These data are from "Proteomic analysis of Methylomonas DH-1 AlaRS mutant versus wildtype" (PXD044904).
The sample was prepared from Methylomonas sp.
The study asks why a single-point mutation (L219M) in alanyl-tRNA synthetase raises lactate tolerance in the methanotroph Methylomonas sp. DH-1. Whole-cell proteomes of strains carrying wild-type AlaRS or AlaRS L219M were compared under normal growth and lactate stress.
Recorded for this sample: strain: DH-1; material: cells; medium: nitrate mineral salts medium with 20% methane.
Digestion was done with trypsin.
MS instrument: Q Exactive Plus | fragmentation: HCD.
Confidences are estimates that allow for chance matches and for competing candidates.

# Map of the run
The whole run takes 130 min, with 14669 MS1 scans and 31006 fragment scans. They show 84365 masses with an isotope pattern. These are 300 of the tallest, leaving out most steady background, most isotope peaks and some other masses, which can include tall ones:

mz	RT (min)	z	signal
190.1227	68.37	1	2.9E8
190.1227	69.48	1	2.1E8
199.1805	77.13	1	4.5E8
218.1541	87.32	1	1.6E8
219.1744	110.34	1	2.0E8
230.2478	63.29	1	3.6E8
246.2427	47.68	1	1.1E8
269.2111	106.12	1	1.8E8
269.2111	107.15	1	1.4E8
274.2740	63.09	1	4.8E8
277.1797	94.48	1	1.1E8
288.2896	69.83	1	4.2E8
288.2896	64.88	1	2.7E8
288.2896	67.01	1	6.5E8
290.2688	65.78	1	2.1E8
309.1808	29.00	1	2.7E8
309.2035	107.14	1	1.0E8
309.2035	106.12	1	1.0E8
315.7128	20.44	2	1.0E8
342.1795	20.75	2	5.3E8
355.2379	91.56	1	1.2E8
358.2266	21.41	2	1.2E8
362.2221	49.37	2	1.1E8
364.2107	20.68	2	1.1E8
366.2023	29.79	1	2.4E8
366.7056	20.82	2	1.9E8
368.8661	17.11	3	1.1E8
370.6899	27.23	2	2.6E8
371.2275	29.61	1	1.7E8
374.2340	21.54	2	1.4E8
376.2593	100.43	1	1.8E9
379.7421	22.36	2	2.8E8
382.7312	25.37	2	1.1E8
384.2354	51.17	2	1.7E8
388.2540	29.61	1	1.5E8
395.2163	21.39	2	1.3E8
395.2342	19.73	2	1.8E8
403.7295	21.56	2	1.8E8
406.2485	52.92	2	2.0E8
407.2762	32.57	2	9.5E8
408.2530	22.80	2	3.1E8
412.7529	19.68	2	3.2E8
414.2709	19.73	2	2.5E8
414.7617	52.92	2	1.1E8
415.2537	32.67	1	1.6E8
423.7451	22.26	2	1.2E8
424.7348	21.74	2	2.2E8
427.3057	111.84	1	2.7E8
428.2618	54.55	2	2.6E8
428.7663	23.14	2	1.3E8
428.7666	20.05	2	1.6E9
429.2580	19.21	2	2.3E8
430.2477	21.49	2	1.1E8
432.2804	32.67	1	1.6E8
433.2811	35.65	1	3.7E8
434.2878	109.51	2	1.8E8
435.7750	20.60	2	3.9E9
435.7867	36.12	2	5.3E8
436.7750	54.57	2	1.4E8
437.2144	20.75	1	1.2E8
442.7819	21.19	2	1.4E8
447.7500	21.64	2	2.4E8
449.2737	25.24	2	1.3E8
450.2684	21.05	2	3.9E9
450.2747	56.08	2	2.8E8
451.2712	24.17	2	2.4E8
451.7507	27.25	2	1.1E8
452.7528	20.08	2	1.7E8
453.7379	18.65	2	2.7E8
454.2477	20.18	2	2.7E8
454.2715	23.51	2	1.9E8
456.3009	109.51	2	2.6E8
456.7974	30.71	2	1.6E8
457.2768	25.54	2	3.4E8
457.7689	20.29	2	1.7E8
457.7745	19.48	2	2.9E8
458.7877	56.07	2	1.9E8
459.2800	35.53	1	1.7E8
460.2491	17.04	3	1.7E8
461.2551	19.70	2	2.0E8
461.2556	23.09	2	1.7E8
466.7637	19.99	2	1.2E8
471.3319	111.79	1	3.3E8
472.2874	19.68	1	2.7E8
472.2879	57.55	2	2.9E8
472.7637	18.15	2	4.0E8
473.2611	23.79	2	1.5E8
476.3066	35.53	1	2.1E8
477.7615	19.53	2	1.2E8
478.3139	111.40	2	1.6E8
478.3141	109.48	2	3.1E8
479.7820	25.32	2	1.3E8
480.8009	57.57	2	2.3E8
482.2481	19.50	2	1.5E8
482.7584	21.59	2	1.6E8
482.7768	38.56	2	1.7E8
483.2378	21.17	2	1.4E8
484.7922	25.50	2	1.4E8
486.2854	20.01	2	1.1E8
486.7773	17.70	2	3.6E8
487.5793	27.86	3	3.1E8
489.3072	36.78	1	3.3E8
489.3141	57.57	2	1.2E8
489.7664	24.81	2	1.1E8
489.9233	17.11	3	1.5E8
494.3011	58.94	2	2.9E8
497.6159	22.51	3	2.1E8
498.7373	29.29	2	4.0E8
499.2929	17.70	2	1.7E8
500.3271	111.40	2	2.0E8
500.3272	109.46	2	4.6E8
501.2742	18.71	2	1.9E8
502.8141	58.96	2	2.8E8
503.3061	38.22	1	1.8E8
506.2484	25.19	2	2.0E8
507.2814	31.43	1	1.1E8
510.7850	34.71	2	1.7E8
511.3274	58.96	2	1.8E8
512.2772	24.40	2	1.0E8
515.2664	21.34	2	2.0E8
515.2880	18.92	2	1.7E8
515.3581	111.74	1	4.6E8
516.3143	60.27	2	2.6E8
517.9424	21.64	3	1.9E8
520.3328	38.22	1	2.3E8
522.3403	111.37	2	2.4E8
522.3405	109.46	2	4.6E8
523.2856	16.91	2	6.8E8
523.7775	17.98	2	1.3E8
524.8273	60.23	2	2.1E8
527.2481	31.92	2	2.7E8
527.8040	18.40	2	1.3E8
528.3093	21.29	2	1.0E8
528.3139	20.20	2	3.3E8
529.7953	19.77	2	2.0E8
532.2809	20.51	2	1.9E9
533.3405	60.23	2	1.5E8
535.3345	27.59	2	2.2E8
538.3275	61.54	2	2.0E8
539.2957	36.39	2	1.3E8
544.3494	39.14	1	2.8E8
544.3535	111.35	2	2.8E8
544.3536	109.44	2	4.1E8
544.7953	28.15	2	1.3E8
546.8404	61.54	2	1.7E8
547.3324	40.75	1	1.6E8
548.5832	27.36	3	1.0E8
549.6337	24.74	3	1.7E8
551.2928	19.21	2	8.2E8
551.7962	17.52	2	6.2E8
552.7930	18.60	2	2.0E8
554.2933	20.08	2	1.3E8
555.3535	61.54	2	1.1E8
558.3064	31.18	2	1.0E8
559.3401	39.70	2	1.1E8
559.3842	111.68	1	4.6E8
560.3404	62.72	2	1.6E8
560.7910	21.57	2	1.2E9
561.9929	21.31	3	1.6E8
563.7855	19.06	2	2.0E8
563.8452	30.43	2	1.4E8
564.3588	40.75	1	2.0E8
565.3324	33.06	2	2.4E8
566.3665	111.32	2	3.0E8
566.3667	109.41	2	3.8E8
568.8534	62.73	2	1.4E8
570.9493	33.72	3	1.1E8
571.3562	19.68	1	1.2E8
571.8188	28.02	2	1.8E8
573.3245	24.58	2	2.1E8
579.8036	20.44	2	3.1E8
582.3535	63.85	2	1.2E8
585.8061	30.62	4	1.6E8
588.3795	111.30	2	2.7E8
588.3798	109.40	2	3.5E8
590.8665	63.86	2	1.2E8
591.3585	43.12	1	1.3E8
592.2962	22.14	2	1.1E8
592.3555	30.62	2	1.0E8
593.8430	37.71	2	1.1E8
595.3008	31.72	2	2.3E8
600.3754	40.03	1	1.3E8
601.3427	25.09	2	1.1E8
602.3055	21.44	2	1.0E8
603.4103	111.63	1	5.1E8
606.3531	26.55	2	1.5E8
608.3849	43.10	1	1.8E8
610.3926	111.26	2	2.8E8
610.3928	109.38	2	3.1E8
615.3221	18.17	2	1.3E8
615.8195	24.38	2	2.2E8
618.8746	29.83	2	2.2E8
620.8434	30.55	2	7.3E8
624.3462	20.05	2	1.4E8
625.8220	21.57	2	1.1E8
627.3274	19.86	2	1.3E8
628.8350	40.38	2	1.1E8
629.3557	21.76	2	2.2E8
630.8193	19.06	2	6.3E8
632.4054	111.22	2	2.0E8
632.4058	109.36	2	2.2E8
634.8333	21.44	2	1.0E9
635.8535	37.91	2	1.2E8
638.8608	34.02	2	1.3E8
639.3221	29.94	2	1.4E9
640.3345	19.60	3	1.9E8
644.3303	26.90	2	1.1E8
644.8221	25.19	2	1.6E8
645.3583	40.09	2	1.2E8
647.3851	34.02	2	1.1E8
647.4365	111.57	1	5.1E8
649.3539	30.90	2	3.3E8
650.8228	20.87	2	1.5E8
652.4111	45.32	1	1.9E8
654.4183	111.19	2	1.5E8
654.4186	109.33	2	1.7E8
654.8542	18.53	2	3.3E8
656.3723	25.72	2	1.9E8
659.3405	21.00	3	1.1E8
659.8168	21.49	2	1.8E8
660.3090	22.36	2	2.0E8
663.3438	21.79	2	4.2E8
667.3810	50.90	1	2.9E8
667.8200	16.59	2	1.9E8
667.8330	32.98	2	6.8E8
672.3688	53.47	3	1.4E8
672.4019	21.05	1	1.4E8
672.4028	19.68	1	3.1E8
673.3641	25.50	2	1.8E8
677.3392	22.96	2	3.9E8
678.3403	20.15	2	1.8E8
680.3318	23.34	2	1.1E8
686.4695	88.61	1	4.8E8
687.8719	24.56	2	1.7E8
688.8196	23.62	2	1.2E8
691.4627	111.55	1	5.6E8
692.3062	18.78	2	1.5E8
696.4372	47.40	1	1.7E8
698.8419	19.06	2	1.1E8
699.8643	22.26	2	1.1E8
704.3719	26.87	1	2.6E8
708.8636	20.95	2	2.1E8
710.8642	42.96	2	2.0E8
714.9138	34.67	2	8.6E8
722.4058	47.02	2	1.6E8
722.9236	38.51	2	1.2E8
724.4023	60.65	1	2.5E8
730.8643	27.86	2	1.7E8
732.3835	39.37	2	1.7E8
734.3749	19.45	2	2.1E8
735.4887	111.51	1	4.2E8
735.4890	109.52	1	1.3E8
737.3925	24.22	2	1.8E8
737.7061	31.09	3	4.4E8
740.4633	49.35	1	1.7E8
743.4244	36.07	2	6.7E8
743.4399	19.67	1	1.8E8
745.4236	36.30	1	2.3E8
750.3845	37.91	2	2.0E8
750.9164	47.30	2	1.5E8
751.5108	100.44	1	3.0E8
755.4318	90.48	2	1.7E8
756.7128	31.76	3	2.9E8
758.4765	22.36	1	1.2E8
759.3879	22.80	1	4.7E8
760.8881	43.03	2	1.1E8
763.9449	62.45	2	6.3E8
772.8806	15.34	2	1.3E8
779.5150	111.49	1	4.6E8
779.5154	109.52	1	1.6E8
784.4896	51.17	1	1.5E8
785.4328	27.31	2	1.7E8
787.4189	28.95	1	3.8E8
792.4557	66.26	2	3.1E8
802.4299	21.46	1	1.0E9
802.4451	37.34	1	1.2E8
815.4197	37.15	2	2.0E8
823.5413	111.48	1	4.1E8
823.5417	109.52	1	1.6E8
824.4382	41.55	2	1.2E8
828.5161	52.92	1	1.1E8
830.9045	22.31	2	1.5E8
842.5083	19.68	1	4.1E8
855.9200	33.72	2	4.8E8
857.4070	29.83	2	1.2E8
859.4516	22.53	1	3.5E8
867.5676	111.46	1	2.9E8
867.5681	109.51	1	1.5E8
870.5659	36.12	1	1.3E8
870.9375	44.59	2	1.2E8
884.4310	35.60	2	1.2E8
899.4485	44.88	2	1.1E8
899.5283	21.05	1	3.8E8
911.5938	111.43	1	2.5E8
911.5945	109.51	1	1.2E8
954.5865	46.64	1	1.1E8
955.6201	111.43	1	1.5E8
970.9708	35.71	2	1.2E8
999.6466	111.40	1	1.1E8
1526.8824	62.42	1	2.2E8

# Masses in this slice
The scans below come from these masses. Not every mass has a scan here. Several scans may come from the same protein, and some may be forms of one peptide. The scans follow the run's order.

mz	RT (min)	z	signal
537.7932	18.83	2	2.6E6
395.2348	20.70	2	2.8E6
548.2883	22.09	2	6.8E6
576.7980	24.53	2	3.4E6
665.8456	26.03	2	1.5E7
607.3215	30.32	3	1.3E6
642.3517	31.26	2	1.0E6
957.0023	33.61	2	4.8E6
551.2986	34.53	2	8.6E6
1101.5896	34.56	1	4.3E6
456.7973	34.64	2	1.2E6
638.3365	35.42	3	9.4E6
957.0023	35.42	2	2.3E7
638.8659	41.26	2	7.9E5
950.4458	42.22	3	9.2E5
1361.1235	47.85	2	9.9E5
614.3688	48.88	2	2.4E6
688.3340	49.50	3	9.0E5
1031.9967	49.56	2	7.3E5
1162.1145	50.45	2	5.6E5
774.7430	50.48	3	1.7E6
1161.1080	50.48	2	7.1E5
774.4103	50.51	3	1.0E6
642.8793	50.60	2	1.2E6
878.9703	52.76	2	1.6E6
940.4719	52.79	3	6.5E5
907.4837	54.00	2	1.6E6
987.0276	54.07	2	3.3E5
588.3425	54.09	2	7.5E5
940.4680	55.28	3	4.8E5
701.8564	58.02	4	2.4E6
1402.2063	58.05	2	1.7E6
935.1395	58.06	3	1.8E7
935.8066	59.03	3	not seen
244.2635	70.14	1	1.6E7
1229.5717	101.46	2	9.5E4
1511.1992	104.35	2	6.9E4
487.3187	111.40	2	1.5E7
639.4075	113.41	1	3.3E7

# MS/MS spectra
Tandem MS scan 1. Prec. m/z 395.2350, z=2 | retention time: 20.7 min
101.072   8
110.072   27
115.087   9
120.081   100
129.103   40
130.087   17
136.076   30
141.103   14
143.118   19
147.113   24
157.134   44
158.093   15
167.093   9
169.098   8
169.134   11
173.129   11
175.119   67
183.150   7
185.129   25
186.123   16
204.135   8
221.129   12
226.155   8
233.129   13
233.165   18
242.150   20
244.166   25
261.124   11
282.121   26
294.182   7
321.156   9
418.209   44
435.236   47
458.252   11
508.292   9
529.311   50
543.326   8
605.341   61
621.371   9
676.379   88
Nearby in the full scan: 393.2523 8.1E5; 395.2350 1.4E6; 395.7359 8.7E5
Best hit: IAGIPYR
Confidence: highly likely
Protein: Magnesium transporter MgtE (A1356_00185, A0A291IPA1, Methylomonas koyamae)
Assigned peaks:
676.379 → y6
175.119 → y1
605.341 → y5
435.236 → y3
418.209 → y3-NH3
157.134 → a2
136.076 → immonium Y
185.129 → b2
242.150 → b3
158.093 → y1-NH3
233.129 → internal-PY-CO
261.124 → internal-PY
321.156 → y2-NH3

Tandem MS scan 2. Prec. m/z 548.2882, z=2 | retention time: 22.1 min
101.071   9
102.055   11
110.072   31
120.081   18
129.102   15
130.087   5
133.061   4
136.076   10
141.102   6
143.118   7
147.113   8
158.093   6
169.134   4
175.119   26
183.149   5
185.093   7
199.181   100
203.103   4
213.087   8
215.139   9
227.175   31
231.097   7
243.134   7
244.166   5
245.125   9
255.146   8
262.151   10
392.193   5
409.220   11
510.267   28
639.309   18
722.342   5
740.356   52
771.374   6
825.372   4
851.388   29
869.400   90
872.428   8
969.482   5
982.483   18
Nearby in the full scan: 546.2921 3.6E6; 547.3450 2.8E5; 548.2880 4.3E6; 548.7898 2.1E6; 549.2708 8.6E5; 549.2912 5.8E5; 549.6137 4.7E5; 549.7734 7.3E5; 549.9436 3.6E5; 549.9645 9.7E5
Best hit: LLETETFSR
Confidence: almost certain
Protein: Heme biosynthesis protein HemY (A1507_13680, A0A177NCT1, Methylomonas koyamae)
Assigned peaks:
199.181 → a2
869.400 → y7
740.356 → y6
227.175 → b2
851.388 → y7-H2O
510.267 → y4
175.119 → y1
120.081 → immonium F
639.309 → y5
982.483 → y8
409.220 → y3
102.055 → immonium E
262.151 → y2
215.139 → internal-LE-CO
245.125 → y2-NH3
213.087 → internal-ET-H2O
231.097 → internal-ET
243.134 → internal-LE
158.093 → y1-NH3
392.193 → y3-NH3
722.342 → y6-H2O
203.103 → internal-ET-CO

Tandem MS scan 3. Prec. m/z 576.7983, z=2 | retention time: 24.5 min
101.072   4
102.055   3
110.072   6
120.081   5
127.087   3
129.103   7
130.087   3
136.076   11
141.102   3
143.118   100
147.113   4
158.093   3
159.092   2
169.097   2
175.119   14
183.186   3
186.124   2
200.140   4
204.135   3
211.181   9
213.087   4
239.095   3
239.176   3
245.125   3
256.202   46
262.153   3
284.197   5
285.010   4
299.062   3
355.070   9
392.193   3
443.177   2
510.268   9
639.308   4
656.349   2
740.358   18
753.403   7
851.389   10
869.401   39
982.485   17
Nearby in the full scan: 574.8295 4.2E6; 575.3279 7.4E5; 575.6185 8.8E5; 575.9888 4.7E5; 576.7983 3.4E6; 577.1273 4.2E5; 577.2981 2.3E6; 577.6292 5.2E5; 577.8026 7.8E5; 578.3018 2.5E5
Against scan 2, the neutral mass is about 57.02 Da heavier. Shared peaks include scan 2's y1, y2, y4, y5, y6, y7 and y8. Moved by the same mass: scan 2's b2 to 284.197.
Best hit: [Carbamidomethyl]-LLETETFSR
Confidence: highly likely
Protein: Heme biosynthesis protein HemY (A1507_13680, A0A177NCT1, Methylomonas koyamae)
Assigned peaks:
143.118 → a1
256.202 → a2
869.401 → y7
740.358 → y6
982.485 → y8
175.119 → y1
851.389 → y7-H2O
510.268 → y4
120.081 → immonium F
284.197 → b2
639.308 → y5
158.093 → y1-NH3
245.125 → y2-NH3
392.193 → y3-NH3
262.153 → y2
102.055 → immonium E

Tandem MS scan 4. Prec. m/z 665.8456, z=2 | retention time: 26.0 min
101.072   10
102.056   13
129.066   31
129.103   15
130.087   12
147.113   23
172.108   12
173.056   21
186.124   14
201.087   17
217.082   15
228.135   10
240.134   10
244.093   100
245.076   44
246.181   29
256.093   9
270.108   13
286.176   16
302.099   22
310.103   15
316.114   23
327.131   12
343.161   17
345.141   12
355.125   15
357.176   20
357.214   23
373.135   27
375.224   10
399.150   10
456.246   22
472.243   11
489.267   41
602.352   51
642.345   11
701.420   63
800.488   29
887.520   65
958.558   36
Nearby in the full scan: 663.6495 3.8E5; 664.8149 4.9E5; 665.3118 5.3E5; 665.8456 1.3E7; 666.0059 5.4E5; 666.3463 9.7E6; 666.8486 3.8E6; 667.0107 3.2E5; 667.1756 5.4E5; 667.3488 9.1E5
Best hit: AGDEASVVLNEVK
Confidence: almost certain
Protein: Chaperonin GroEL (groEL, A0A177N0W5, Methylomonas koyamae)
Assigned peaks:
244.093 → b3
887.520 → y8
701.420 → y6
602.352 → y5
245.076 → internal-DE
489.267 → y4
958.558 → y9
129.066 → b2
246.181 → y2
800.488 → y7
373.135 → b4
147.113 → y1
357.214 → y3-H2O
316.114 → internal-DEA
456.246 → internal-VLNE
302.099 → internal-GDE
173.056 → internal-GD
357.176 → internal-LNE
343.161 → internal-NEV
201.087 → internal-EA
286.176 → internal-SVV
355.125 → b4-H2O
217.082 → internal-DE-CO
129.103 → y1-H2O
102.056 → immonium E
345.141 → a4
130.087 → y1-NH3
472.243 → y4-NH3
228.135 → internal-LN
375.224 → y3
101.072 → a2

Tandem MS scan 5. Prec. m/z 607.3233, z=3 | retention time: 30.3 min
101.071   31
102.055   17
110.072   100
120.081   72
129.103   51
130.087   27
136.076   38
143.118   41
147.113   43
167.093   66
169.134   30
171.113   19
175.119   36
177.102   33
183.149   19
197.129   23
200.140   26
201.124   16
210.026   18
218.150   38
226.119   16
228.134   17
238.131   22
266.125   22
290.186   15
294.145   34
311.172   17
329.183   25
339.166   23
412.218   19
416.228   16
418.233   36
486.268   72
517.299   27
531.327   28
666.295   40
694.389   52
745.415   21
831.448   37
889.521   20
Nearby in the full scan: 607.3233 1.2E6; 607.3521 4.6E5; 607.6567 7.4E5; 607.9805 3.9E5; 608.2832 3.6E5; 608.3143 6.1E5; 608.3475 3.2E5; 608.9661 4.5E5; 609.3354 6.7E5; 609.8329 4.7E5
Best hit: [Carbamidomethyl]-HAANSGAPLLHYLTAAR
Confidence: less likely
Alternatives: H[Carbamidomethyl]AANSGAPLLHYLTAAR (less likely)
Positional isomers that this scan does not fully resolve.
Protein: Heme biosynthesis protein HemY (A1507_13680, A0A177NCT1, Methylomonas koyamae), if the peptide is right
Assigned peaks for the first candidate:
110.072 → immonium H
167.093 → a1
694.389 → y6
666.295 → b7
136.076 → immonium Y
831.448 → y7
175.119 → y1
531.327 → y5
266.125 → b2
238.131 → a2
416.228 → y7²⁺
226.119 → internal-GAP

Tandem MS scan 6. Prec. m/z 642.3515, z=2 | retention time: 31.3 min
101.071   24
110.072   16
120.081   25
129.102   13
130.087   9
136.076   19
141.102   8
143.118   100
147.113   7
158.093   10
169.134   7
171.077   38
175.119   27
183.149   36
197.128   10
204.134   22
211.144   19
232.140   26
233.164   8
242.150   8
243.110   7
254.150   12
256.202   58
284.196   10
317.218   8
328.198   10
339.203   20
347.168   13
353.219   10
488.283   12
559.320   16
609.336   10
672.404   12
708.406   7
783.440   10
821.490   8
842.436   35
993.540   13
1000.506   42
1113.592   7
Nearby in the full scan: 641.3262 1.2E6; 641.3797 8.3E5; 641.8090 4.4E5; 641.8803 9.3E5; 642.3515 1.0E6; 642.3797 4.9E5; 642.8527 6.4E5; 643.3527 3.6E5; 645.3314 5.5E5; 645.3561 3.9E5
Best hit: [Carbamidomethyl]-LLSAPVLADDGR
Confidence: more likely than not
Protein: Magnesium transporter MgtE (A1356_00185, A0A291IPA1, Methylomonas koyamae), if the peptide is right
Assigned peaks:
143.118 → a1
256.202 → a2
1000.506 → y10
842.436 → y8
175.119 → y1
232.140 → y2
347.168 → y3
158.093 → y1-NH3
353.219 → b3-H2O
197.128 → internal-PV
284.196 → b2
169.134 → internal-PV-CO
1113.592 → y11

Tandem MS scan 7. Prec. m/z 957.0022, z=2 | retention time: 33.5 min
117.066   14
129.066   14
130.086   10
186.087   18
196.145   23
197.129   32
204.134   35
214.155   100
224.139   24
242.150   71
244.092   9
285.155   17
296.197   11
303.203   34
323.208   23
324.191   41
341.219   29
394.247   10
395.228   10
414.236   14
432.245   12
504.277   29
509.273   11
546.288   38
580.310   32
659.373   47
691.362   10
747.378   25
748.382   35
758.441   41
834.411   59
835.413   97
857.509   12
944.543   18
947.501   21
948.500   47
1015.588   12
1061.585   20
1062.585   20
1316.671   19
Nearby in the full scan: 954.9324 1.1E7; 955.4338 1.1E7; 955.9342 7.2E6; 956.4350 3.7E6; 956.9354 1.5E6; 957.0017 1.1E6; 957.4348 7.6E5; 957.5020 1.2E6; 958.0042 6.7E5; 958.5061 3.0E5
Best hit: unidentified

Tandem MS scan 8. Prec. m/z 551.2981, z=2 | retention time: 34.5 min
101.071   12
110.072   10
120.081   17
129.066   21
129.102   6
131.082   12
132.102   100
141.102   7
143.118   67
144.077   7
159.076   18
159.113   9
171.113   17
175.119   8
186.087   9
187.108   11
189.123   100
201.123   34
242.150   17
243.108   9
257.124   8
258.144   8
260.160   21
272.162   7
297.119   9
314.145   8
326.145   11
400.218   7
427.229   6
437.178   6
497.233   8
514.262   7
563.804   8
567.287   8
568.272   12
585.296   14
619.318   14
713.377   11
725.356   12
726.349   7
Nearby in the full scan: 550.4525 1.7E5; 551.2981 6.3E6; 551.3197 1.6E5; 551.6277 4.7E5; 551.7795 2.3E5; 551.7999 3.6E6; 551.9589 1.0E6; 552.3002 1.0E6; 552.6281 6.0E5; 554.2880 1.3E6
Best hit: SALQNAASVAGL
Confidence: almost certain
Protein: Chaperonin GroEL (groEL, A0A177N0W5, Methylomonas koyamae)
Assigned peaks:
189.123 → y2
132.102 → y1
129.066 → internal-AG
260.160 → y3
159.076 → b2
242.150 → y3-H2O
171.113 → y2-H2O
585.296 → b6
725.356 → b8-H2O
568.272 → b6-NH3
101.071 → immonium Q
131.082 → a2
187.108 → internal-SV
159.113 → internal-SV-CO
186.087 → internal-NA
243.108 → internal-QN
497.233 → b5-NH3
257.124 → internal-NAA
258.144 → internal-ASV
314.145 → internal-QNA
567.287 → b6-H2O
272.162 → b3
514.262 → b5
400.218 → b4
427.229 → internal-ALQN

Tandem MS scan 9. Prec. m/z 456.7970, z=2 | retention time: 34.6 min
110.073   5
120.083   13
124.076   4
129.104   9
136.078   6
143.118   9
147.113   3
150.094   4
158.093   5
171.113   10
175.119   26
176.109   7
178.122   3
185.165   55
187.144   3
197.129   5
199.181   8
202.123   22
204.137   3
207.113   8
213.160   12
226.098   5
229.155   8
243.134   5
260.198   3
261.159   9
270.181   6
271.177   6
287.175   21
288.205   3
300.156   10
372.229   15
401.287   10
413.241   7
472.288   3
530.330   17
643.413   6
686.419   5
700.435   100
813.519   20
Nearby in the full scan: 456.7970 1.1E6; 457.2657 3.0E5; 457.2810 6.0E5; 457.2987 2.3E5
Best hit: VLGIELIR
Confidence: almost certain
Protein: ATP-dependent Clp protease ATP-binding subunit ClpA (clpA, A0A177LX51, Methylomonas methanica)
Assigned peaks:
700.435 → y6
185.165 → a2
175.119 → y1
813.519 → y7
530.330 → y4
213.160 → b2
300.156 → internal-GIE
401.287 → y3
171.113 → internal-LG
143.118 → internal-LG-CO
413.241 → internal-LGIE
270.181 → b3
271.177 → y2-NH3
643.413 → y5
243.134 → internal-IE
158.093 → y1-NH3
288.205 → y2

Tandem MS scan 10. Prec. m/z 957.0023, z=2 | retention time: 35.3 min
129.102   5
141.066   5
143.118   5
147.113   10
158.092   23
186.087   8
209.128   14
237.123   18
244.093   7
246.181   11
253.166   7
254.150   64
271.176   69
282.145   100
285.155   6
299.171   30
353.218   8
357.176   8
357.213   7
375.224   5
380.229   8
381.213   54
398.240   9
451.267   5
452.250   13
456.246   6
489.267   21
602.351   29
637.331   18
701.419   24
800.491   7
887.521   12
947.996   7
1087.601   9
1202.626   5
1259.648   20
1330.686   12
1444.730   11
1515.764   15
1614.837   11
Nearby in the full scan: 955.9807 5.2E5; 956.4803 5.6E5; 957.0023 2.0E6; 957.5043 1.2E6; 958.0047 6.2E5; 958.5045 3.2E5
Best hit: not identified

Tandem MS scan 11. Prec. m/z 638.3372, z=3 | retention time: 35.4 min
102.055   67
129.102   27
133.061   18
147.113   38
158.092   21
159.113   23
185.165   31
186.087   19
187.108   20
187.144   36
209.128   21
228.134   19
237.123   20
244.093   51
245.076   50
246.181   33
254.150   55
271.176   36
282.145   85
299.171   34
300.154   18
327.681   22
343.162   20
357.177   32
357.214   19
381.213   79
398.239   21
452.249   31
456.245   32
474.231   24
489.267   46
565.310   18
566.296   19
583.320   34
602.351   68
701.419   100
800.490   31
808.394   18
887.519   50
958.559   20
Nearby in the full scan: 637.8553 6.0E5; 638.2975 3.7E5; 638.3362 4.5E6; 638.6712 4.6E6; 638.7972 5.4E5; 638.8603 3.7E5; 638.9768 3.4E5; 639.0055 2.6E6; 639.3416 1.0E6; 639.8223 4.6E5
Compared with scan 4, this peptide measures about 582.31 Da heavier. Recurring here: scan 4's y1, y2, y4, y5, y6, y7, y8 and y9.
Best hit: [Carbamidomethyl]-QIVANAGDEASVVLNEVK
Confidence: about even
Protein: Chaperonin GroEL (groEL, A0A177N0W5, Methylomonas koyamae), if the peptide is right
Assigned peaks:
701.419 → y6
282.145 → b2-NH3
381.213 → b3-NH3
602.351 → y5
102.055 → immonium E
244.093 → internal-NE
887.519 → y8
245.076 → internal-DE
489.267 → y4
147.113 → y1
271.176 → a2
299.171 → b2
583.320 → b5
246.181 → y2
357.177 → internal-LNE
456.245 → internal-VLNE
452.249 → b4-NH3
800.490 → y7
129.102 → y1-H2O
159.113 → internal-SV-CO
158.092 → a1
398.239 → b3
343.162 → internal-NEV
958.559 → y9
187.108 → internal-SV
566.296 → b5-NH3
357.214 → y3-H2O
228.134 → internal-LN
186.087 → b1
808.394 → b8-H2O
565.310 → b5-H2O

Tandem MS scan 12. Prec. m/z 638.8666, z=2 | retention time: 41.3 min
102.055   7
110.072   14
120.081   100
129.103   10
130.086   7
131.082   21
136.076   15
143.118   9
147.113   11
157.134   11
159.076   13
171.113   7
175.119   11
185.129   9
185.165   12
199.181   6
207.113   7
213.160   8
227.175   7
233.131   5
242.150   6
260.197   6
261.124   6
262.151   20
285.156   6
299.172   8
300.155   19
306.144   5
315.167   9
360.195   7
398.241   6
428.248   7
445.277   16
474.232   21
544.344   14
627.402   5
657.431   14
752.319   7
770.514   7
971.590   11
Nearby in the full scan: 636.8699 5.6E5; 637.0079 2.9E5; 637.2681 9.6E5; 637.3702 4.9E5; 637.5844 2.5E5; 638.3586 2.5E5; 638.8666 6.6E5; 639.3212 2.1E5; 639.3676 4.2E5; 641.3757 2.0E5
Best hit: SAFSNLLVNALK
Confidence: almost certain
Protein: histidine kinase (A1356_06470, A0A291IFC3, Methylomonas koyamae)
Assigned peaks:
120.081 → immonium F
131.082 → a2
445.277 → y4
657.431 → y6
544.344 → y5
159.076 → b2
185.165 → internal-LV-CO
971.590 → y9
157.134 → internal-AL-CO
147.113 → y1
129.103 → y1-H2O
185.129 → internal-AL
315.167 → internal-SNL
299.172 → internal-NAL
213.160 → internal-LV
130.086 → y1-NH3
770.514 → y7
428.248 → y4-NH3
227.175 → internal-LL
398.241 → internal-LVNA
199.181 → internal-LL-CO
285.156 → internal-VNA
260.197 → y2
306.144 → b3

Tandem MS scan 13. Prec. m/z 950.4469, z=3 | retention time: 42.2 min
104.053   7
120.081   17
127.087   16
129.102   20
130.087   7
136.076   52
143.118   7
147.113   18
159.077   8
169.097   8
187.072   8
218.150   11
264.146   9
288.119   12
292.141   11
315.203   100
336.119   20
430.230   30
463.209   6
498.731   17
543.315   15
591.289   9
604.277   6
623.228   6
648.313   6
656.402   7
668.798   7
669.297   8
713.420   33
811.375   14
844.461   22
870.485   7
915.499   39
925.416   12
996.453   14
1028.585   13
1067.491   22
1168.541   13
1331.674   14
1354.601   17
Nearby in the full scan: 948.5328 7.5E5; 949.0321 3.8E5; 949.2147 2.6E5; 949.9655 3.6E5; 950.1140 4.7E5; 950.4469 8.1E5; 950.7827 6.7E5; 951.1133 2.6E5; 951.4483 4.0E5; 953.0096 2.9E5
Best hit: KGSGNFGYNAATGEYGDMIAMGILDPAK with an M+1 precursor
Confidence: almost certain
Protein: Chaperonin GroEL (groEL, A0A177N0W5, Methylomonas koyamae)
Assigned peaks:
315.203 → y3
136.076 → immonium Y
915.499 → y9
713.420 → y7
430.230 → y4
844.461 → y8
1067.491 → b11
129.102 → y1-H2O
336.119 → internal-YGD
147.113 → y1
498.731 → b10²⁺
120.081 → immonium F
1354.601 → b14
543.315 → y5
996.453 → b10
1331.674 → y13
811.375 → b8
1028.585 → y10
1168.541 → b12
288.119 → internal-TGE
925.416 → b9
218.150 → y2
591.289 → b6
159.077 → internal-TG
169.097 → b2-NH3
187.072 → internal-GE
669.297 → b14-NH3²⁺
104.053 → immonium M
130.087 → y1-NH3
668.798 → b14-H2O²⁺
656.402 → y6
648.313 → b7
604.277 → b13-H2O²⁺
463.209 → b9²⁺

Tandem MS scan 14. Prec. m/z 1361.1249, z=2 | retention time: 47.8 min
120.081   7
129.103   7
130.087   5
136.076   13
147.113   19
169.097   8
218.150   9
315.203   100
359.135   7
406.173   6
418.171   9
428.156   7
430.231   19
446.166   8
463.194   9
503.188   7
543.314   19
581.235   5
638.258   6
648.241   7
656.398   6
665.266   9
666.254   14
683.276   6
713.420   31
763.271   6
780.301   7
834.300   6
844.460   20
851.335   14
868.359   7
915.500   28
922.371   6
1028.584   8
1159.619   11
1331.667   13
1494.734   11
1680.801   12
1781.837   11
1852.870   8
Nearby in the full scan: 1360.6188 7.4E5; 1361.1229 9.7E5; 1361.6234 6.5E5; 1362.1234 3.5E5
Best hit: GSGNFGYNAATGEYGDMIAMGILDPAK with an M+1 precursor
Confidence: almost certain
Protein: Chaperonin GroEL (groEL, A0A177N0W5, Methylomonas koyamae)
Assigned peaks:
315.203 → y3
713.420 → y7
915.500 → y9
844.460 → y8
430.231 → y4
147.113 → y1
543.314 → y5
666.254 → b7-NH3
851.335 → b9-NH3
1331.667 → y13
136.076 → immonium Y
1680.801 → y16
1494.734 → y14
1781.837 → y17
1159.619 → y11
463.194 → b5
218.150 → y2
665.266 → b7-H2O
1852.870 → y18
1028.584 → y10
169.097 → internal-PA
446.166 → b5-NH3
780.301 → b8-NH3
868.359 → b9
503.188 → b6-NH3
120.081 → immonium F
129.103 → y1-H2O
656.398 → y6
922.371 → b10-NH3
683.276 → b7
406.173 → internal-SGNF
130.087 → y1-NH3

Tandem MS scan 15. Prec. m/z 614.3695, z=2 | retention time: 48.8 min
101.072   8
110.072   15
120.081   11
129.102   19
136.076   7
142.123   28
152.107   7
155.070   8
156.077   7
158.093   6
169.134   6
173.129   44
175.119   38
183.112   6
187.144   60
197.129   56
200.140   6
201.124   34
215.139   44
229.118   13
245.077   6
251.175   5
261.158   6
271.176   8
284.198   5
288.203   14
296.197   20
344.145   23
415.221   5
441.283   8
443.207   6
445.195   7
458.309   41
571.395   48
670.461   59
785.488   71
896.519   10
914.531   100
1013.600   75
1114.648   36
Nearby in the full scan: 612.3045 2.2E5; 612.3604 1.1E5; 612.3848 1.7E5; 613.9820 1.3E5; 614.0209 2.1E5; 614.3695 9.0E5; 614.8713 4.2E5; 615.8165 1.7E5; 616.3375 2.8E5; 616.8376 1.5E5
Best hit: ITVEDVIGLIR
Confidence: almost certain
Protein: Magnesium transporter MgtE (A1356_00185, A0A291IPA1, Methylomonas koyamae)
Assigned peaks:
914.531 → y8
1013.600 → y9
785.488 → y7
187.144 → a2
670.461 → y6
197.129 → b2-H2O
571.395 → y5
215.139 → b2
173.129 → internal-TV-CO
458.309 → y4
175.119 → y1
1114.648 → y10
201.124 → internal-TV
344.145 → internal-VED
296.197 → b3-H2O
288.203 → y2
229.118 → internal-VE
896.519 → y8-H2O
271.176 → y2-NH3
441.283 → y4-NH3
445.195 → internal-TVED
183.112 → internal-TV-H2O
245.077 → internal-ED
158.093 → y1-NH3
284.198 → internal-IGL

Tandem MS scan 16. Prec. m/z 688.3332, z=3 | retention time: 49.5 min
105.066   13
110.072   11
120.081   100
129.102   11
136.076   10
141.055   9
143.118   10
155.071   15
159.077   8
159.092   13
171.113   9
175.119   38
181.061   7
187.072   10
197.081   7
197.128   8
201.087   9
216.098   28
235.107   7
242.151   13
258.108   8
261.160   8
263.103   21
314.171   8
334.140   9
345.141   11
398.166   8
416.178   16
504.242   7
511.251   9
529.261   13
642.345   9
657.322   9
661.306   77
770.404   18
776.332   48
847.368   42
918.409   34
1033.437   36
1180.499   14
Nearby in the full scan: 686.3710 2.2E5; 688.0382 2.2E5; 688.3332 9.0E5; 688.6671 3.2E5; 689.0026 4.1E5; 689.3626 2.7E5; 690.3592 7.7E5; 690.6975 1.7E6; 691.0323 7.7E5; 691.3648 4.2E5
Best hit: SQEALIAGLFDAADGNWER
Confidence: almost certain
Protein: Heme biosynthesis protein HemY (A1507_13680, A0A177NCT1, Methylomonas koyamae)
Assigned peaks:
120.081 → immonium F
661.306 → y5
776.332 → y6
847.368 → y7
175.119 → y1
1033.437 → y9
918.409 → y8
216.098 → b2
263.103 → internal-FD
770.404 → b8
416.178 → b4
1180.499 → y10
159.092 → immonium W
529.261 → b5
242.151 → internal-IAG
345.141 → b3
143.118 → internal-GL-CO
187.072 → internal-DA
511.251 → b5-H2O
201.087 → internal-EA
171.113 → internal-GL
642.345 → b6
334.140 → internal-FDA
258.108 → internal-QE
159.077 → internal-DA-CO
261.160 → internal-LF
314.171 → internal-EAL
398.166 → b4-H2O
235.107 → internal-FD-CO

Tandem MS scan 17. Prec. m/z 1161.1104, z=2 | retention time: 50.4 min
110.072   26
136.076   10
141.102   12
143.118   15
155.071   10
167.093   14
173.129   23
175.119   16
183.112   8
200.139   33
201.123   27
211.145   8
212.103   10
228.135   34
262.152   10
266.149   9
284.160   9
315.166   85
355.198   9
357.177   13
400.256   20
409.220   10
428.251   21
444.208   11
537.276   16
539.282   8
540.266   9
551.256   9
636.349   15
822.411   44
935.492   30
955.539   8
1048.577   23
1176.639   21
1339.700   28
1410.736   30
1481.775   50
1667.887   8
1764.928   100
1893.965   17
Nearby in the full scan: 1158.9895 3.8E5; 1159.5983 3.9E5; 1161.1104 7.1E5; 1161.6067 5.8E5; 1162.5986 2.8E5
Best hit: SLNIEPSVAAYQLLGEVQFSR
Confidence: almost certain
Protein: Heme biosynthesis protein HemY (A1507_13680, A0A177NCT1, Methylomonas koyamae)
Assigned peaks:
1764.928 → y16
315.166 → b3
1481.775 → y13
822.411 → y7
228.135 → internal-LN
200.139 → internal-LN-CO
935.492 → y8
1410.736 → y12
1339.700 → y11
201.123 → b2
1048.577 → y9
173.129 → a2
428.251 → b4
1176.639 → y10
400.256 → a4
1893.965 → y17
175.119 → y1
537.276 → y4
636.349 → y5
357.177 → internal-NIE
409.220 → y3
262.152 → y2
136.076 → immonium Y
284.160 → internal-PSV
355.198 → internal-PSVA
540.266 → b5-NH3
266.149 → internal-PSV-H2O
183.112 → b2-H2O
539.282 → b5-H2O
1667.887 → y15

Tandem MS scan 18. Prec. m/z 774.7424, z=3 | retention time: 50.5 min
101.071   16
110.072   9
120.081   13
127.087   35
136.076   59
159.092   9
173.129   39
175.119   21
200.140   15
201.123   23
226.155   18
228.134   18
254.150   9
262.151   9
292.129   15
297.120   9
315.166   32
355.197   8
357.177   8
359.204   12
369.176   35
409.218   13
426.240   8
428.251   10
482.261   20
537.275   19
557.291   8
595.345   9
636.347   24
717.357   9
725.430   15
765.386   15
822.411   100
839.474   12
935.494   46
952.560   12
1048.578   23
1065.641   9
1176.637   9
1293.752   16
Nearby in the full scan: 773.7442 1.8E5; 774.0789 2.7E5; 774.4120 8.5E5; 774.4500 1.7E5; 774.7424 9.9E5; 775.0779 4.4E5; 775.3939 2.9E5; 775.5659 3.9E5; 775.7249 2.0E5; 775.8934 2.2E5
Best hit: SLNIEPSVAAYQLLGEVQFSR with an M+1 precursor
Confidence: almost certain
Protein: Heme biosynthesis protein HemY (A1507_13680, A0A177NCT1, Methylomonas koyamae)
Assigned peaks:
822.411 → y7
136.076 → immonium Y
935.494 → y8
173.129 → a2
315.166 → b3
636.347 → y5
201.123 → b2
1048.578 → y9
175.119 → y1
537.275 → y4
228.134 → internal-LN
101.071 → immonium Q
765.386 → y6
200.140 → internal-LN-CO
292.129 → internal-YQ
120.081 → immonium F
409.218 → y3
428.251 → b4
1176.637 → y10
262.151 → y2
355.197 → internal-PSVA
357.177 → internal-NIE
557.291 → b5

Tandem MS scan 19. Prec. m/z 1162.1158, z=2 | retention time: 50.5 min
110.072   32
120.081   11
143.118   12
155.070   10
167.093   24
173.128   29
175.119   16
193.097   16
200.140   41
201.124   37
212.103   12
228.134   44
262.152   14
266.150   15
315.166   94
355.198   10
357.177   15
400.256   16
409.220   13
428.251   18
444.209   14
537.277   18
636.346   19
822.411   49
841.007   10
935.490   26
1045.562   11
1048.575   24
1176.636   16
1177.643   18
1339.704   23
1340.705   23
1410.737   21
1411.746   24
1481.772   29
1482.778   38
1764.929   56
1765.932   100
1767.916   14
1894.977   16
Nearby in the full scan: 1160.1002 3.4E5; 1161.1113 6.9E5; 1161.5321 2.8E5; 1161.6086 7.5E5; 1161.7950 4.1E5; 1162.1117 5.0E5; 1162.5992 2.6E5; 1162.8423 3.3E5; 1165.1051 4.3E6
Best hit: SLNIEPSVAAYQLLGEVQFSR with an M+2 precursor
Confidence: almost certain
Protein: Heme biosynthesis protein HemY (A1507_13680, A0A177NCT1, Methylomonas koyamae)
Assigned peaks:
1765.932 → y16 iso1
315.166 → b3
1764.929 → y16
822.411 → y7
228.134 → internal-LN
200.140 → internal-LN-CO
1482.778 → b14-NH3
201.124 → b2
173.128 → a2
1481.772 → y13
935.490 → y8
1048.575 → y9
1411.746 → y12 iso1
1340.705 → y11 iso1
1339.704 → y11
1410.737 → y12
636.346 → y5
537.277 → y4
428.251 → b4
1177.643 → y10 iso1
175.119 → y1
1894.977 → b18-H2O
400.256 → a4
1176.636 → y10
357.177 → internal-NIE
262.152 → y2
1767.916 → b17-NH3
409.220 → y3
120.081 → immonium F
355.198 → internal-PSVA

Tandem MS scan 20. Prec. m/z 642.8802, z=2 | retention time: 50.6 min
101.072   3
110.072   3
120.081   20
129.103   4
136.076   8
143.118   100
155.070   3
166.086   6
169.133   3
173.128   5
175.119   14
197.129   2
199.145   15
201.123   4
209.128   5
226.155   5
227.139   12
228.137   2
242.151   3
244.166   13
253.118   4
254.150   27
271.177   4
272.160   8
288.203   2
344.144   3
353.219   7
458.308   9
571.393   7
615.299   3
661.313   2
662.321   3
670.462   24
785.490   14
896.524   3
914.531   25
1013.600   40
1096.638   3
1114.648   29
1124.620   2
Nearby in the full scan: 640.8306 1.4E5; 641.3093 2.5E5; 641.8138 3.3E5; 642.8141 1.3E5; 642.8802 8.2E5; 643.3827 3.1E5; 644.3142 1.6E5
Against scan 15, the neutral mass is about 57.02 Da heavier. The peaks in common include scan 15's y2, y4, y5, y6, y7, y8, y9 and y10. Moved by the same mass: scan 15's b2 to 272.160.
Best hit: [Carbamidomethyl]-ITVEDVIGLIR
Confidence: highly likely
Protein: Magnesium transporter MgtE (A1356_00185, A0A291IPA1, Methylomonas koyamae)
Assigned peaks:
143.118 → a1
1013.600 → y9
1114.648 → y10
254.150 → b2-H2O
914.531 → y8
670.462 → y6
785.490 → y7
175.119 → y1
244.166 → a2
458.308 → y4
272.160 → b2
571.393 → y5
353.219 → b3-H2O
173.128 → internal-TV-CO
201.123 → internal-TV
271.177 → y2-NH3
344.144 → internal-VED
615.299 → b5
896.524 → y8-H2O
1096.638 → y10-H2O
288.203 → y2

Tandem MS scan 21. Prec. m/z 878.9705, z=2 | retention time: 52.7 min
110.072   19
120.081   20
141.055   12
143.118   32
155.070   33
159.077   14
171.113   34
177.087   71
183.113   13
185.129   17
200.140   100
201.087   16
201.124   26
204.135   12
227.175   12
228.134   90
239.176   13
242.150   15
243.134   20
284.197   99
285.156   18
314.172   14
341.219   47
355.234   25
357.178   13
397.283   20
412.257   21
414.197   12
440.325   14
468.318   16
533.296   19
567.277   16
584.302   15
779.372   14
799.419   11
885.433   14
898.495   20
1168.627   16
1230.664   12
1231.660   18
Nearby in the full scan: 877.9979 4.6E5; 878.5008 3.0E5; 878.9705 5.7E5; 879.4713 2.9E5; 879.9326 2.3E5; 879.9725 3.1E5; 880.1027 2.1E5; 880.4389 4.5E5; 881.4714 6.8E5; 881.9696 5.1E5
Best hit: GLLLASDEVVGNIEAVTG
Confidence: highly likely
Protein: Heme biosynthesis protein HemY (A1507_13680, A0A177NCT1, Methylomonas koyamae)
Assigned peaks:
284.197 → b3
177.087 → y2
171.113 → b2
143.118 → a2
898.495 → b9
397.283 → b4
285.156 → internal-GNI
1168.627 → b12
468.318 → b5
159.077 → y2-H2O
440.325 → a5
314.172 → internal-IEA
357.178 → internal-NIE
414.197 → internal-GNIE
799.419 → b8

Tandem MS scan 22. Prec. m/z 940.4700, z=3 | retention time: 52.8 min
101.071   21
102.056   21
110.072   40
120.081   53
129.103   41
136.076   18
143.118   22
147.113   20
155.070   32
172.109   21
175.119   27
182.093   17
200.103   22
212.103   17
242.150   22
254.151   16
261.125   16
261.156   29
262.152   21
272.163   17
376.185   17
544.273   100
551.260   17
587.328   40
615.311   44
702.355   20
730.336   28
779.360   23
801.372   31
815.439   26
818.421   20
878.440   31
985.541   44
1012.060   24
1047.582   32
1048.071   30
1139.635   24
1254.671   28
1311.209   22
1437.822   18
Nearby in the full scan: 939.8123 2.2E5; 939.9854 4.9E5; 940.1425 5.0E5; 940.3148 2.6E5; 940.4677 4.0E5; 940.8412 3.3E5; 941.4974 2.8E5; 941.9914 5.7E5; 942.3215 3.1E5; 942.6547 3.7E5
Best hit: SALQNAASVAGLMITTEVM[Oxidation]IADAPADNK with an M+1 precursor
Confidence: about even
Alternatives: SALQNAASVAGLM[Oxidation]ITTEVMIADAPADNK with an M+1 precursor (less likely)
Positional isomers that this scan does not fully resolve.
Protein: Chaperonin GroEL (groEL, A0A177N0W5, Methylomonas koyamae)
Assigned peaks for the first candidate:
544.273 → y5
615.311 → y6
129.103 → y1-H2O
801.372 → y8
261.156 → y2
730.336 → y7
242.150 → internal-AGL
101.071 → immonium Q
102.056 → immonium E
147.113 → y1
376.185 → y3
272.163 → b3
254.151 → b3-H2O

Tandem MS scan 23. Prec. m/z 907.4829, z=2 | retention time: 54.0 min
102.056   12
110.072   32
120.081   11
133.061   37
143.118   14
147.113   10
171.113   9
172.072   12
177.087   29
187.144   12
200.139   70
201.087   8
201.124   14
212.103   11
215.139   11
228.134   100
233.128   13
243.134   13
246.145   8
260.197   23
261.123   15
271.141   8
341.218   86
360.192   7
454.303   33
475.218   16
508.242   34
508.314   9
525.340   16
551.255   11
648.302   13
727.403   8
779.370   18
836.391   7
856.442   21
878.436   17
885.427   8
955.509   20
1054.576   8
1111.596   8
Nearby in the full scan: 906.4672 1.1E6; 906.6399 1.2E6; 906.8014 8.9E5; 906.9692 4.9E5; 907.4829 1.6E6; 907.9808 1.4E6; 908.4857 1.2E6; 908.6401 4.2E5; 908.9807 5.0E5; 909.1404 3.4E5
Compared with scan 21, the neutral mass is about 57.02 Da heavier. Shared peaks include scan 21's y2. Shifted by that mass: that scan's b2 to 228.134, b3 to 341.218, b4 to 454.303, b5 to 525.340, b8 to 856.442.
Best hit: [Carbamidomethyl]-GLLLASDEVVGNIEAVTG
Confidence: more likely than not
Protein: Heme biosynthesis protein HemY (A1507_13680, A0A177NCT1, Methylomonas koyamae), if the peptide is right
Assigned peaks:
228.134 → b2
341.218 → b3
200.139 → a2
454.303 → b4
177.087 → y2
856.442 → b8
955.509 → b9
525.340 → b5
201.124 → internal-VT
143.118 → internal-AV-CO
243.134 → internal-IE
102.056 → immonium E
172.072 → internal-GN
215.139 → internal-IE-CO
171.113 → internal-AV
271.141 → internal-VGN
201.087 → internal-EA
1054.576 → b10
1111.596 → b11
727.403 → b7

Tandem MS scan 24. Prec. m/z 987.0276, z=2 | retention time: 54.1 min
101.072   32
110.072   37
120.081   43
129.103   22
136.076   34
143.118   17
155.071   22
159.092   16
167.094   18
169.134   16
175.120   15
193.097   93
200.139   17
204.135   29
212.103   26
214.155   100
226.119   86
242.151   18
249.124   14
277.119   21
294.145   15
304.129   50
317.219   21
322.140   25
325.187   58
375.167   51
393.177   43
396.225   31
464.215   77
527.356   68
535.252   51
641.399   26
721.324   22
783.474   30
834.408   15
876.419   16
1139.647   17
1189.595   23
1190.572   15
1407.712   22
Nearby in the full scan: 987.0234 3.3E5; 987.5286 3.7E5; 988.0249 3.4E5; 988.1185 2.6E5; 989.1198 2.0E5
Best hit: [Carbamidomethyl]-YTAAAWLENIAANPLLGK
Confidence: more likely than not
Protein: Xenobiotic-transporting ATPase (A1356_01900, A0AA91D975, Methylomonas koyamae), if the peptide is right
Assigned peaks:
193.097 → a1
464.215 → b4
527.356 → y5
325.187 → internal-NPL
375.167 → b3-H2O
535.252 → b5
304.129 → b2-H2O
393.177 → b3
136.076 → immonium Y
396.225 → internal-ANPL
783.474 → y8
204.135 → y2
641.399 → y6
212.103 → internal-NP
322.140 → b2
129.103 → y1-H2O
317.219 → y3
1139.647 → y11
159.092 → immonium W
294.145 → a2
834.408 → b7

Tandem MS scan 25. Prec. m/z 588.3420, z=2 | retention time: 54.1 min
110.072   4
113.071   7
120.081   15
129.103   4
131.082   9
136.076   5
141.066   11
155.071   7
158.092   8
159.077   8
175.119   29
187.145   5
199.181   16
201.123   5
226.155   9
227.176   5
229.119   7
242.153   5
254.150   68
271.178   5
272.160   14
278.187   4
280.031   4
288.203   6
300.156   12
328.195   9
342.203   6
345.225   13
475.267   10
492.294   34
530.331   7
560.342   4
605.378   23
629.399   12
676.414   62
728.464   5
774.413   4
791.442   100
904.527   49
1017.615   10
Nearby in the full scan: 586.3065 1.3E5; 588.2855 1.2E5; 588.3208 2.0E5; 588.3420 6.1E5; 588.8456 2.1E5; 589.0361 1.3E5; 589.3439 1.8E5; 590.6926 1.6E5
Best hit: GTLLDAIFGLR
Confidence: almost certain
Protein: Xenobiotic-transporting ATPase (A1356_01900, A0AA91D975, Methylomonas koyamae)
Assigned peaks:
791.442 → y7
254.150 → b3-H2O
676.414 → y6
904.527 → y8
492.294 → y4
175.119 → y1
605.378 → y5
199.181 → internal-LL-CO
120.081 → immonium F
272.160 → b3
345.225 → y3
300.156 → internal-LDA
141.066 → b2-H2O
475.267 → y4-NH3
1017.615 → y9
328.195 → y3-NH3
131.082 → a2
158.092 → y1-NH3
159.077 → b2
229.119 → internal-LD
288.203 → y2
342.203 → internal-LLD
201.123 → internal-LD-CO
271.178 → y2-NH3
227.176 → internal-LL
774.413 → y7-NH3

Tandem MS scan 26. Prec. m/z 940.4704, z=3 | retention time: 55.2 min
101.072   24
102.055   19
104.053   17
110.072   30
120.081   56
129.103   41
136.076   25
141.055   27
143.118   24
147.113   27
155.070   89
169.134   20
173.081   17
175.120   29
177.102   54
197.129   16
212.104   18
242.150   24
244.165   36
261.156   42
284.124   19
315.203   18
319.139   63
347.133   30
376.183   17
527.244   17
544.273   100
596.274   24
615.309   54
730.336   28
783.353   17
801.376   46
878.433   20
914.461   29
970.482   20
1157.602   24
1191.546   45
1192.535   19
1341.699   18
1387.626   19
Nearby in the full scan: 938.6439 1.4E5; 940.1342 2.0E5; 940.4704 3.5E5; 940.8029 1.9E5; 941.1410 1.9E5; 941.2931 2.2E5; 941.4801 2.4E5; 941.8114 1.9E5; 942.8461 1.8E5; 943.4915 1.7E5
Best hit: SALQNAASVAGLMITTEVM[Oxidation]IADAPADNK with an M+1 precursor
Confidence: about even
Alternatives: SALQNAASVAGLM[Oxidation]ITTEVMIADAPADNK with an M+1 precursor (less likely)
Positional isomers that this scan does not fully resolve.
Protein: Chaperonin GroEL (groEL, A0A177N0W5, Methylomonas koyamae)
Assigned peaks for the first candidate:
544.273 → y5
615.309 → y6
801.376 → y8
261.156 → y2
129.103 → y1-H2O
244.165 → a3
914.461 → y9
730.336 → y7
147.113 → y1
242.150 → internal-AGL
101.072 → immonium Q
284.124 → internal-DAP
102.055 → immonium E
376.183 → y3
104.053 → immonium M
527.244 → y5-NH3

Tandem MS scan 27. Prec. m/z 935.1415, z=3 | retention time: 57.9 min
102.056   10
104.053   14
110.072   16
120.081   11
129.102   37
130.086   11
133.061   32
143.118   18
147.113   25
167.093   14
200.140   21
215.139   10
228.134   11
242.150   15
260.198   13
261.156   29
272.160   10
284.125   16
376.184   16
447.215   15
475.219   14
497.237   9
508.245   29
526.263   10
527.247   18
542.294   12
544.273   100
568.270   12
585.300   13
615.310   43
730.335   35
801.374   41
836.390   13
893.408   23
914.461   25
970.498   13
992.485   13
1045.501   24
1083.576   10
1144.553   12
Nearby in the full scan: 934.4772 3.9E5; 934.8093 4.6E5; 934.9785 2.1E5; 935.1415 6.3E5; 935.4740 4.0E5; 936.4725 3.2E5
Best hit: SALQNAASVAGLMITTEVMIADAPADNK with an M+1 precursor
Confidence: almost certain
Protein: Chaperonin GroEL (groEL, A0A177N0W5, Methylomonas koyamae)
Assigned peaks:
544.273 → y5
615.310 → y6
801.374 → y8
129.102 → y1-H2O
730.335 → y7
261.156 → y2
914.461 → y9
147.113 → y1
1045.501 → y10
527.247 → y5-NH3
376.184 → y3
284.125 → internal-DAP
242.150 → internal-LQ
447.215 → y4
104.053 → immonium M
585.300 → b6
970.498 → b11
568.270 → b6-NH3
130.086 → y1-NH3
228.134 → internal-VAG
1083.576 → b12
272.160 → b3
102.056 → immonium E
215.139 → internal-IT
526.263 → y5-H2O
497.237 → b5-NH3

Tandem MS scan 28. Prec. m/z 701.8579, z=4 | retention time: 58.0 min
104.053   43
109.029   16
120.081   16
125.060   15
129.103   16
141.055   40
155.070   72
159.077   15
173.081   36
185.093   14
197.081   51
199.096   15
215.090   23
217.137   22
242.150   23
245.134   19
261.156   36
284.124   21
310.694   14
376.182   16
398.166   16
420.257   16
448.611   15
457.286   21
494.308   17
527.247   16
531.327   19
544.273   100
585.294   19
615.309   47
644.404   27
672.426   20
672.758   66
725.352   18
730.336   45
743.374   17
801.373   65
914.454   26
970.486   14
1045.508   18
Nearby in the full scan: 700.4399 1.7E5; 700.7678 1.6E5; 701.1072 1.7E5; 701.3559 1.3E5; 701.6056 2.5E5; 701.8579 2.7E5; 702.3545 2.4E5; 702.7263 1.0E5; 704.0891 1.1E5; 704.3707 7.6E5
Best hit: SALQNAASVAGLMITTEVMIADAPADNK with an M+2 precursor
Confidence: highly likely
Protein: Chaperonin GroEL (groEL, A0A177N0W5, Methylomonas koyamae)
Assigned peaks:
544.273 → y5
801.373 → y8
615.309 → y6
730.336 → y7
104.053 → immonium M
261.156 → y2
914.454 → y9
242.150 → internal-LQ
217.137 → internal-LM-CO
284.124 → internal-DAP
585.294 → b6
245.134 → internal-LM
725.352 → b8-H2O
1045.508 → y10
743.374 → b8
527.247 → y5-NH3
129.103 → y1-H2O
398.166 → internal-PADN
376.182 → y3
159.077 → b2
970.486 → b11

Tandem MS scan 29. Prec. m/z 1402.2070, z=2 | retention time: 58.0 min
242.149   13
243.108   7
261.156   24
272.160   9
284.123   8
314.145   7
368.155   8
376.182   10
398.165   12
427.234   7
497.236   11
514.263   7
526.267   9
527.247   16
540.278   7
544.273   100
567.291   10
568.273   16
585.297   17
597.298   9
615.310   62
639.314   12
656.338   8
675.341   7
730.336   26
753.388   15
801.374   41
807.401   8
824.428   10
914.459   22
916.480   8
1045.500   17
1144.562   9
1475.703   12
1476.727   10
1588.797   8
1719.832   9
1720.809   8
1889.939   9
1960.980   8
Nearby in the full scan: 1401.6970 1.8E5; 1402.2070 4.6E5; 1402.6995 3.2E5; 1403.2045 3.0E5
Best hit: SALQNAASVAGLMITTEVMIADAPADNK with an M+1 precursor
Confidence: almost certain
Protein: Chaperonin GroEL (groEL, A0A177N0W5, Methylomonas koyamae)
Assigned peaks:
544.273 → y5
615.310 → y6
801.374 → y8
730.336 → y7
261.156 → y2
914.459 → y9
585.297 → b6
1045.500 → y10
568.273 → b6-NH3
527.247 → y5-NH3
242.149 → internal-LQ
1475.703 → y14
398.165 → internal-PADN
639.314 → b7-NH3
497.236 → b5-NH3
824.428 → b9-H2O
567.291 → b6-H2O
376.182 → y3
272.160 → b3
1144.562 → y11
597.298 → y6-H2O
1719.832 → y16
1889.939 → y18
526.267 → y5-H2O
656.338 → b7
1960.980 → y19
1588.797 → y15
284.123 → internal-DAP
427.234 → internal-ALQN
314.145 → internal-QNA
514.263 → b5
243.108 → internal-QN

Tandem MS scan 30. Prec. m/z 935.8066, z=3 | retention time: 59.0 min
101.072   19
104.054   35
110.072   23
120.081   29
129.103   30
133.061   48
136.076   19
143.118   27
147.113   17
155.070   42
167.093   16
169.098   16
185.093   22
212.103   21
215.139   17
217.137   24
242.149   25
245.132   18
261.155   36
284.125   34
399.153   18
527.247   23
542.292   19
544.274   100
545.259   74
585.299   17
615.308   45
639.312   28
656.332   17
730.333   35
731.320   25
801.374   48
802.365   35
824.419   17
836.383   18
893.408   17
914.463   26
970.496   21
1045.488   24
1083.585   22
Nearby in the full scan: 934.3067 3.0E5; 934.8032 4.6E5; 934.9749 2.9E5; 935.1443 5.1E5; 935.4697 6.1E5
Best hit: SALQNAASVAGLMITTEVMIADAPADNK with an M+3 precursor
Confidence: highly likely
Protein: Chaperonin GroEL (groEL, A0A177N0W5, Methylomonas koyamae)
Assigned peaks:
544.274 → y5
801.374 → y8
615.308 → y6
261.155 → y2
730.333 → y7
104.054 → immonium M
284.125 → internal-DAP
129.103 → y1-H2O
639.312 → b7-NH3
914.463 → y9
242.149 → internal-LQ
1045.488 → y10
217.137 → internal-LM-CO
527.247 → y5-NH3
1083.585 → b12
970.496 → b11
101.072 → immonium Q
245.132 → internal-LM
147.113 → y1
824.419 → b9-H2O
585.299 → b6
215.139 → internal-IT
656.332 → b7
169.098 → internal-AP

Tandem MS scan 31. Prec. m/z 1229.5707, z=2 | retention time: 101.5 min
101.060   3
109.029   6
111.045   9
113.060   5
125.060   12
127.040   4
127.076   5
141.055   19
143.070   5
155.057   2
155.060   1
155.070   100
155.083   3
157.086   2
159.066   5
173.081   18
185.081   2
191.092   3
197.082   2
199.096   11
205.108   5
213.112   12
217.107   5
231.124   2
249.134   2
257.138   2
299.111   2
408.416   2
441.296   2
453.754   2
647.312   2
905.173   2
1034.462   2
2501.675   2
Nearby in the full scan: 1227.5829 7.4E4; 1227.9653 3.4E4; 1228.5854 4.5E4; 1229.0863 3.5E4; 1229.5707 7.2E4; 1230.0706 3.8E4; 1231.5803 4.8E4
Best hit: no peptide assigned

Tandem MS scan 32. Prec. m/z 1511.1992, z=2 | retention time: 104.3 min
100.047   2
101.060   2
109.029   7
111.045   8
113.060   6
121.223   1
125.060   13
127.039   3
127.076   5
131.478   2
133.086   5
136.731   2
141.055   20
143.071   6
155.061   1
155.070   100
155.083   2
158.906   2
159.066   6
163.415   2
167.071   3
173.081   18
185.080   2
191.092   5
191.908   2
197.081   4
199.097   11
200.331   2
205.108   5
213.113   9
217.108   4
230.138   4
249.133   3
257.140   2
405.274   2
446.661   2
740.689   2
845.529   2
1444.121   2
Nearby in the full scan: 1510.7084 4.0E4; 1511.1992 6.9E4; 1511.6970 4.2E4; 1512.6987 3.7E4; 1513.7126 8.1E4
Best hit: not identified

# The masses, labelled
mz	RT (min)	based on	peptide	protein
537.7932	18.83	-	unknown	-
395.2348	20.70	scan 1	IAGIPYR	Magnesium transporter MgtE (A0A291IPA1)
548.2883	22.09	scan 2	LLETETFSR	Heme biosynthesis protein HemY (A0A177NCT1)
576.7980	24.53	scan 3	[Carbamidomethyl]-LLETETFSR	Heme biosynthesis protein HemY (A0A177NCT1)
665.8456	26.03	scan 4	AGDEASVVLNEVK	groEL
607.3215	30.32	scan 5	[Carbamidomethyl]-HAANSGAPLLHYLTAAR (only a guess)	Heme biosynthesis protein HemY (A0A177NCT1), if the peptide is right
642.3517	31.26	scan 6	[Carbamidomethyl]-LLSAPVLADDGR (uncertain)	Magnesium transporter MgtE (A0A291IPA1), if the peptide is right
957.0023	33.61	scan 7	unknown	-
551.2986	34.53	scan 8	SALQNAASVAGL	groEL
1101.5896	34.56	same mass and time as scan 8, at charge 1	SALQNAASVAGL	groEL
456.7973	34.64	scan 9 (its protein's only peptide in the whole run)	VLGIELIR	clpA (rests on one peptide)
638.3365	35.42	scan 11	[Carbamidomethyl]-QIVANAGDEASVVLNEVK (uncertain)	groEL, if the peptide is right
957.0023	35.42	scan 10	unknown	-
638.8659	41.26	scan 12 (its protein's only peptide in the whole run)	SAFSNLLVNALK	histidine kinase (A0A291IFC3) (rests on one peptide)
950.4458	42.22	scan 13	KGSGNFGYNAATGEYGDMIAMGILDPAK with an M+1 precursor	groEL
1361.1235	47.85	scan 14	GSGNFGYNAATGEYGDMIAMGILDPAK with an M+1 precursor	groEL
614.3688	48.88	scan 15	ITVEDVIGLIR	Magnesium transporter MgtE (A0A291IPA1)
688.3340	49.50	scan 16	SQEALIAGLFDAADGNWER	Heme biosynthesis protein HemY (A0A177NCT1)
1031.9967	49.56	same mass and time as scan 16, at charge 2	SQEALIAGLFDAADGNWER	Heme biosynthesis protein HemY (A0A177NCT1)
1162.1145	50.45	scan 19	SLNIEPSVAAYQLLGEVQFSR with an M+2 precursor	Heme biosynthesis protein HemY (A0A177NCT1)
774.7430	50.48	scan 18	SLNIEPSVAAYQLLGEVQFSR with an M+1 precursor	Heme biosynthesis protein HemY (A0A177NCT1)
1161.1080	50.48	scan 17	SLNIEPSVAAYQLLGEVQFSR	Heme biosynthesis protein HemY (A0A177NCT1)
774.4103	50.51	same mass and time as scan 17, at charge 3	SLNIEPSVAAYQLLGEVQFSR	Heme biosynthesis protein HemY (A0A177NCT1)
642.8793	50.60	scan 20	[Carbamidomethyl]-ITVEDVIGLIR	Magnesium transporter MgtE (A0A291IPA1)
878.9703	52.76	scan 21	GLLLASDEVVGNIEAVTG	Heme biosynthesis protein HemY (A0A177NCT1)
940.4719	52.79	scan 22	SALQNAASVAGLMITTEVM[Oxidation]IADAPADNK with an M+1 precursor (site uncertain)	groEL
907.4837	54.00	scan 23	[Carbamidomethyl]-GLLLASDEVVGNIEAVTG (uncertain)	Heme biosynthesis protein HemY (A0A177NCT1), if the peptide is right
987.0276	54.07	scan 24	[Carbamidomethyl]-YTAAAWLENIAANPLLGK (uncertain)	Xenobiotic-transporting ATPase (A0AA91D975), if the peptide is right
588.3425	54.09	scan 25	GTLLDAIFGLR	Xenobiotic-transporting ATPase (A0AA91D975)
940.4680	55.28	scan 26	SALQNAASVAGLMITTEVM[Oxidation]IADAPADNK with an M+1 precursor (site uncertain)	groEL
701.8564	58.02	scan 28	SALQNAASVAGLMITTEVMIADAPADNK with an M+2 precursor	groEL
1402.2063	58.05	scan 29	SALQNAASVAGLMITTEVMIADAPADNK with an M+1 precursor	groEL
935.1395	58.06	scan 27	SALQNAASVAGLMITTEVMIADAPADNK with an M+1 precursor	groEL
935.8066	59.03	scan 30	SALQNAASVAGLMITTEVMIADAPADNK with an M+3 precursor	groEL
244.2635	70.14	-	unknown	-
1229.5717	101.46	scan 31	unknown	-
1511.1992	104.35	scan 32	unknown	-
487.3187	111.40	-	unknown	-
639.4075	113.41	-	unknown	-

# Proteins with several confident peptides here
- Scans 1, 15 and 20: 2 peptides of Magnesium transporter MgtE (A1356_00185, A0A291IPA1, Methylomonas koyamae). These scans cover residues 211-217 and 248-258 of its 452 residues. Scan 6 may belong here too.
- Scans 2, 3, 16, 17, 18, 19 and 21: 4 peptides of Heme biosynthesis protein HemY (A1507_13680, A0A177NCT1, Methylomonas koyamae). These scans cover residues 90-108, 232-240, 360-380 and 393-410 of its 410 residues. Scans 5 and 23 may belong here too.
- Scans 4, 8, 13, 14, 22, 26, 27, 28, 29 and 30: 5 peptides of Chaperonin GroEL (groEL, A0A177N0W5, Methylomonas koyamae). These scans cover residues 458-498 and 502-529 of its 546 residues. Scan 11 may belong here too.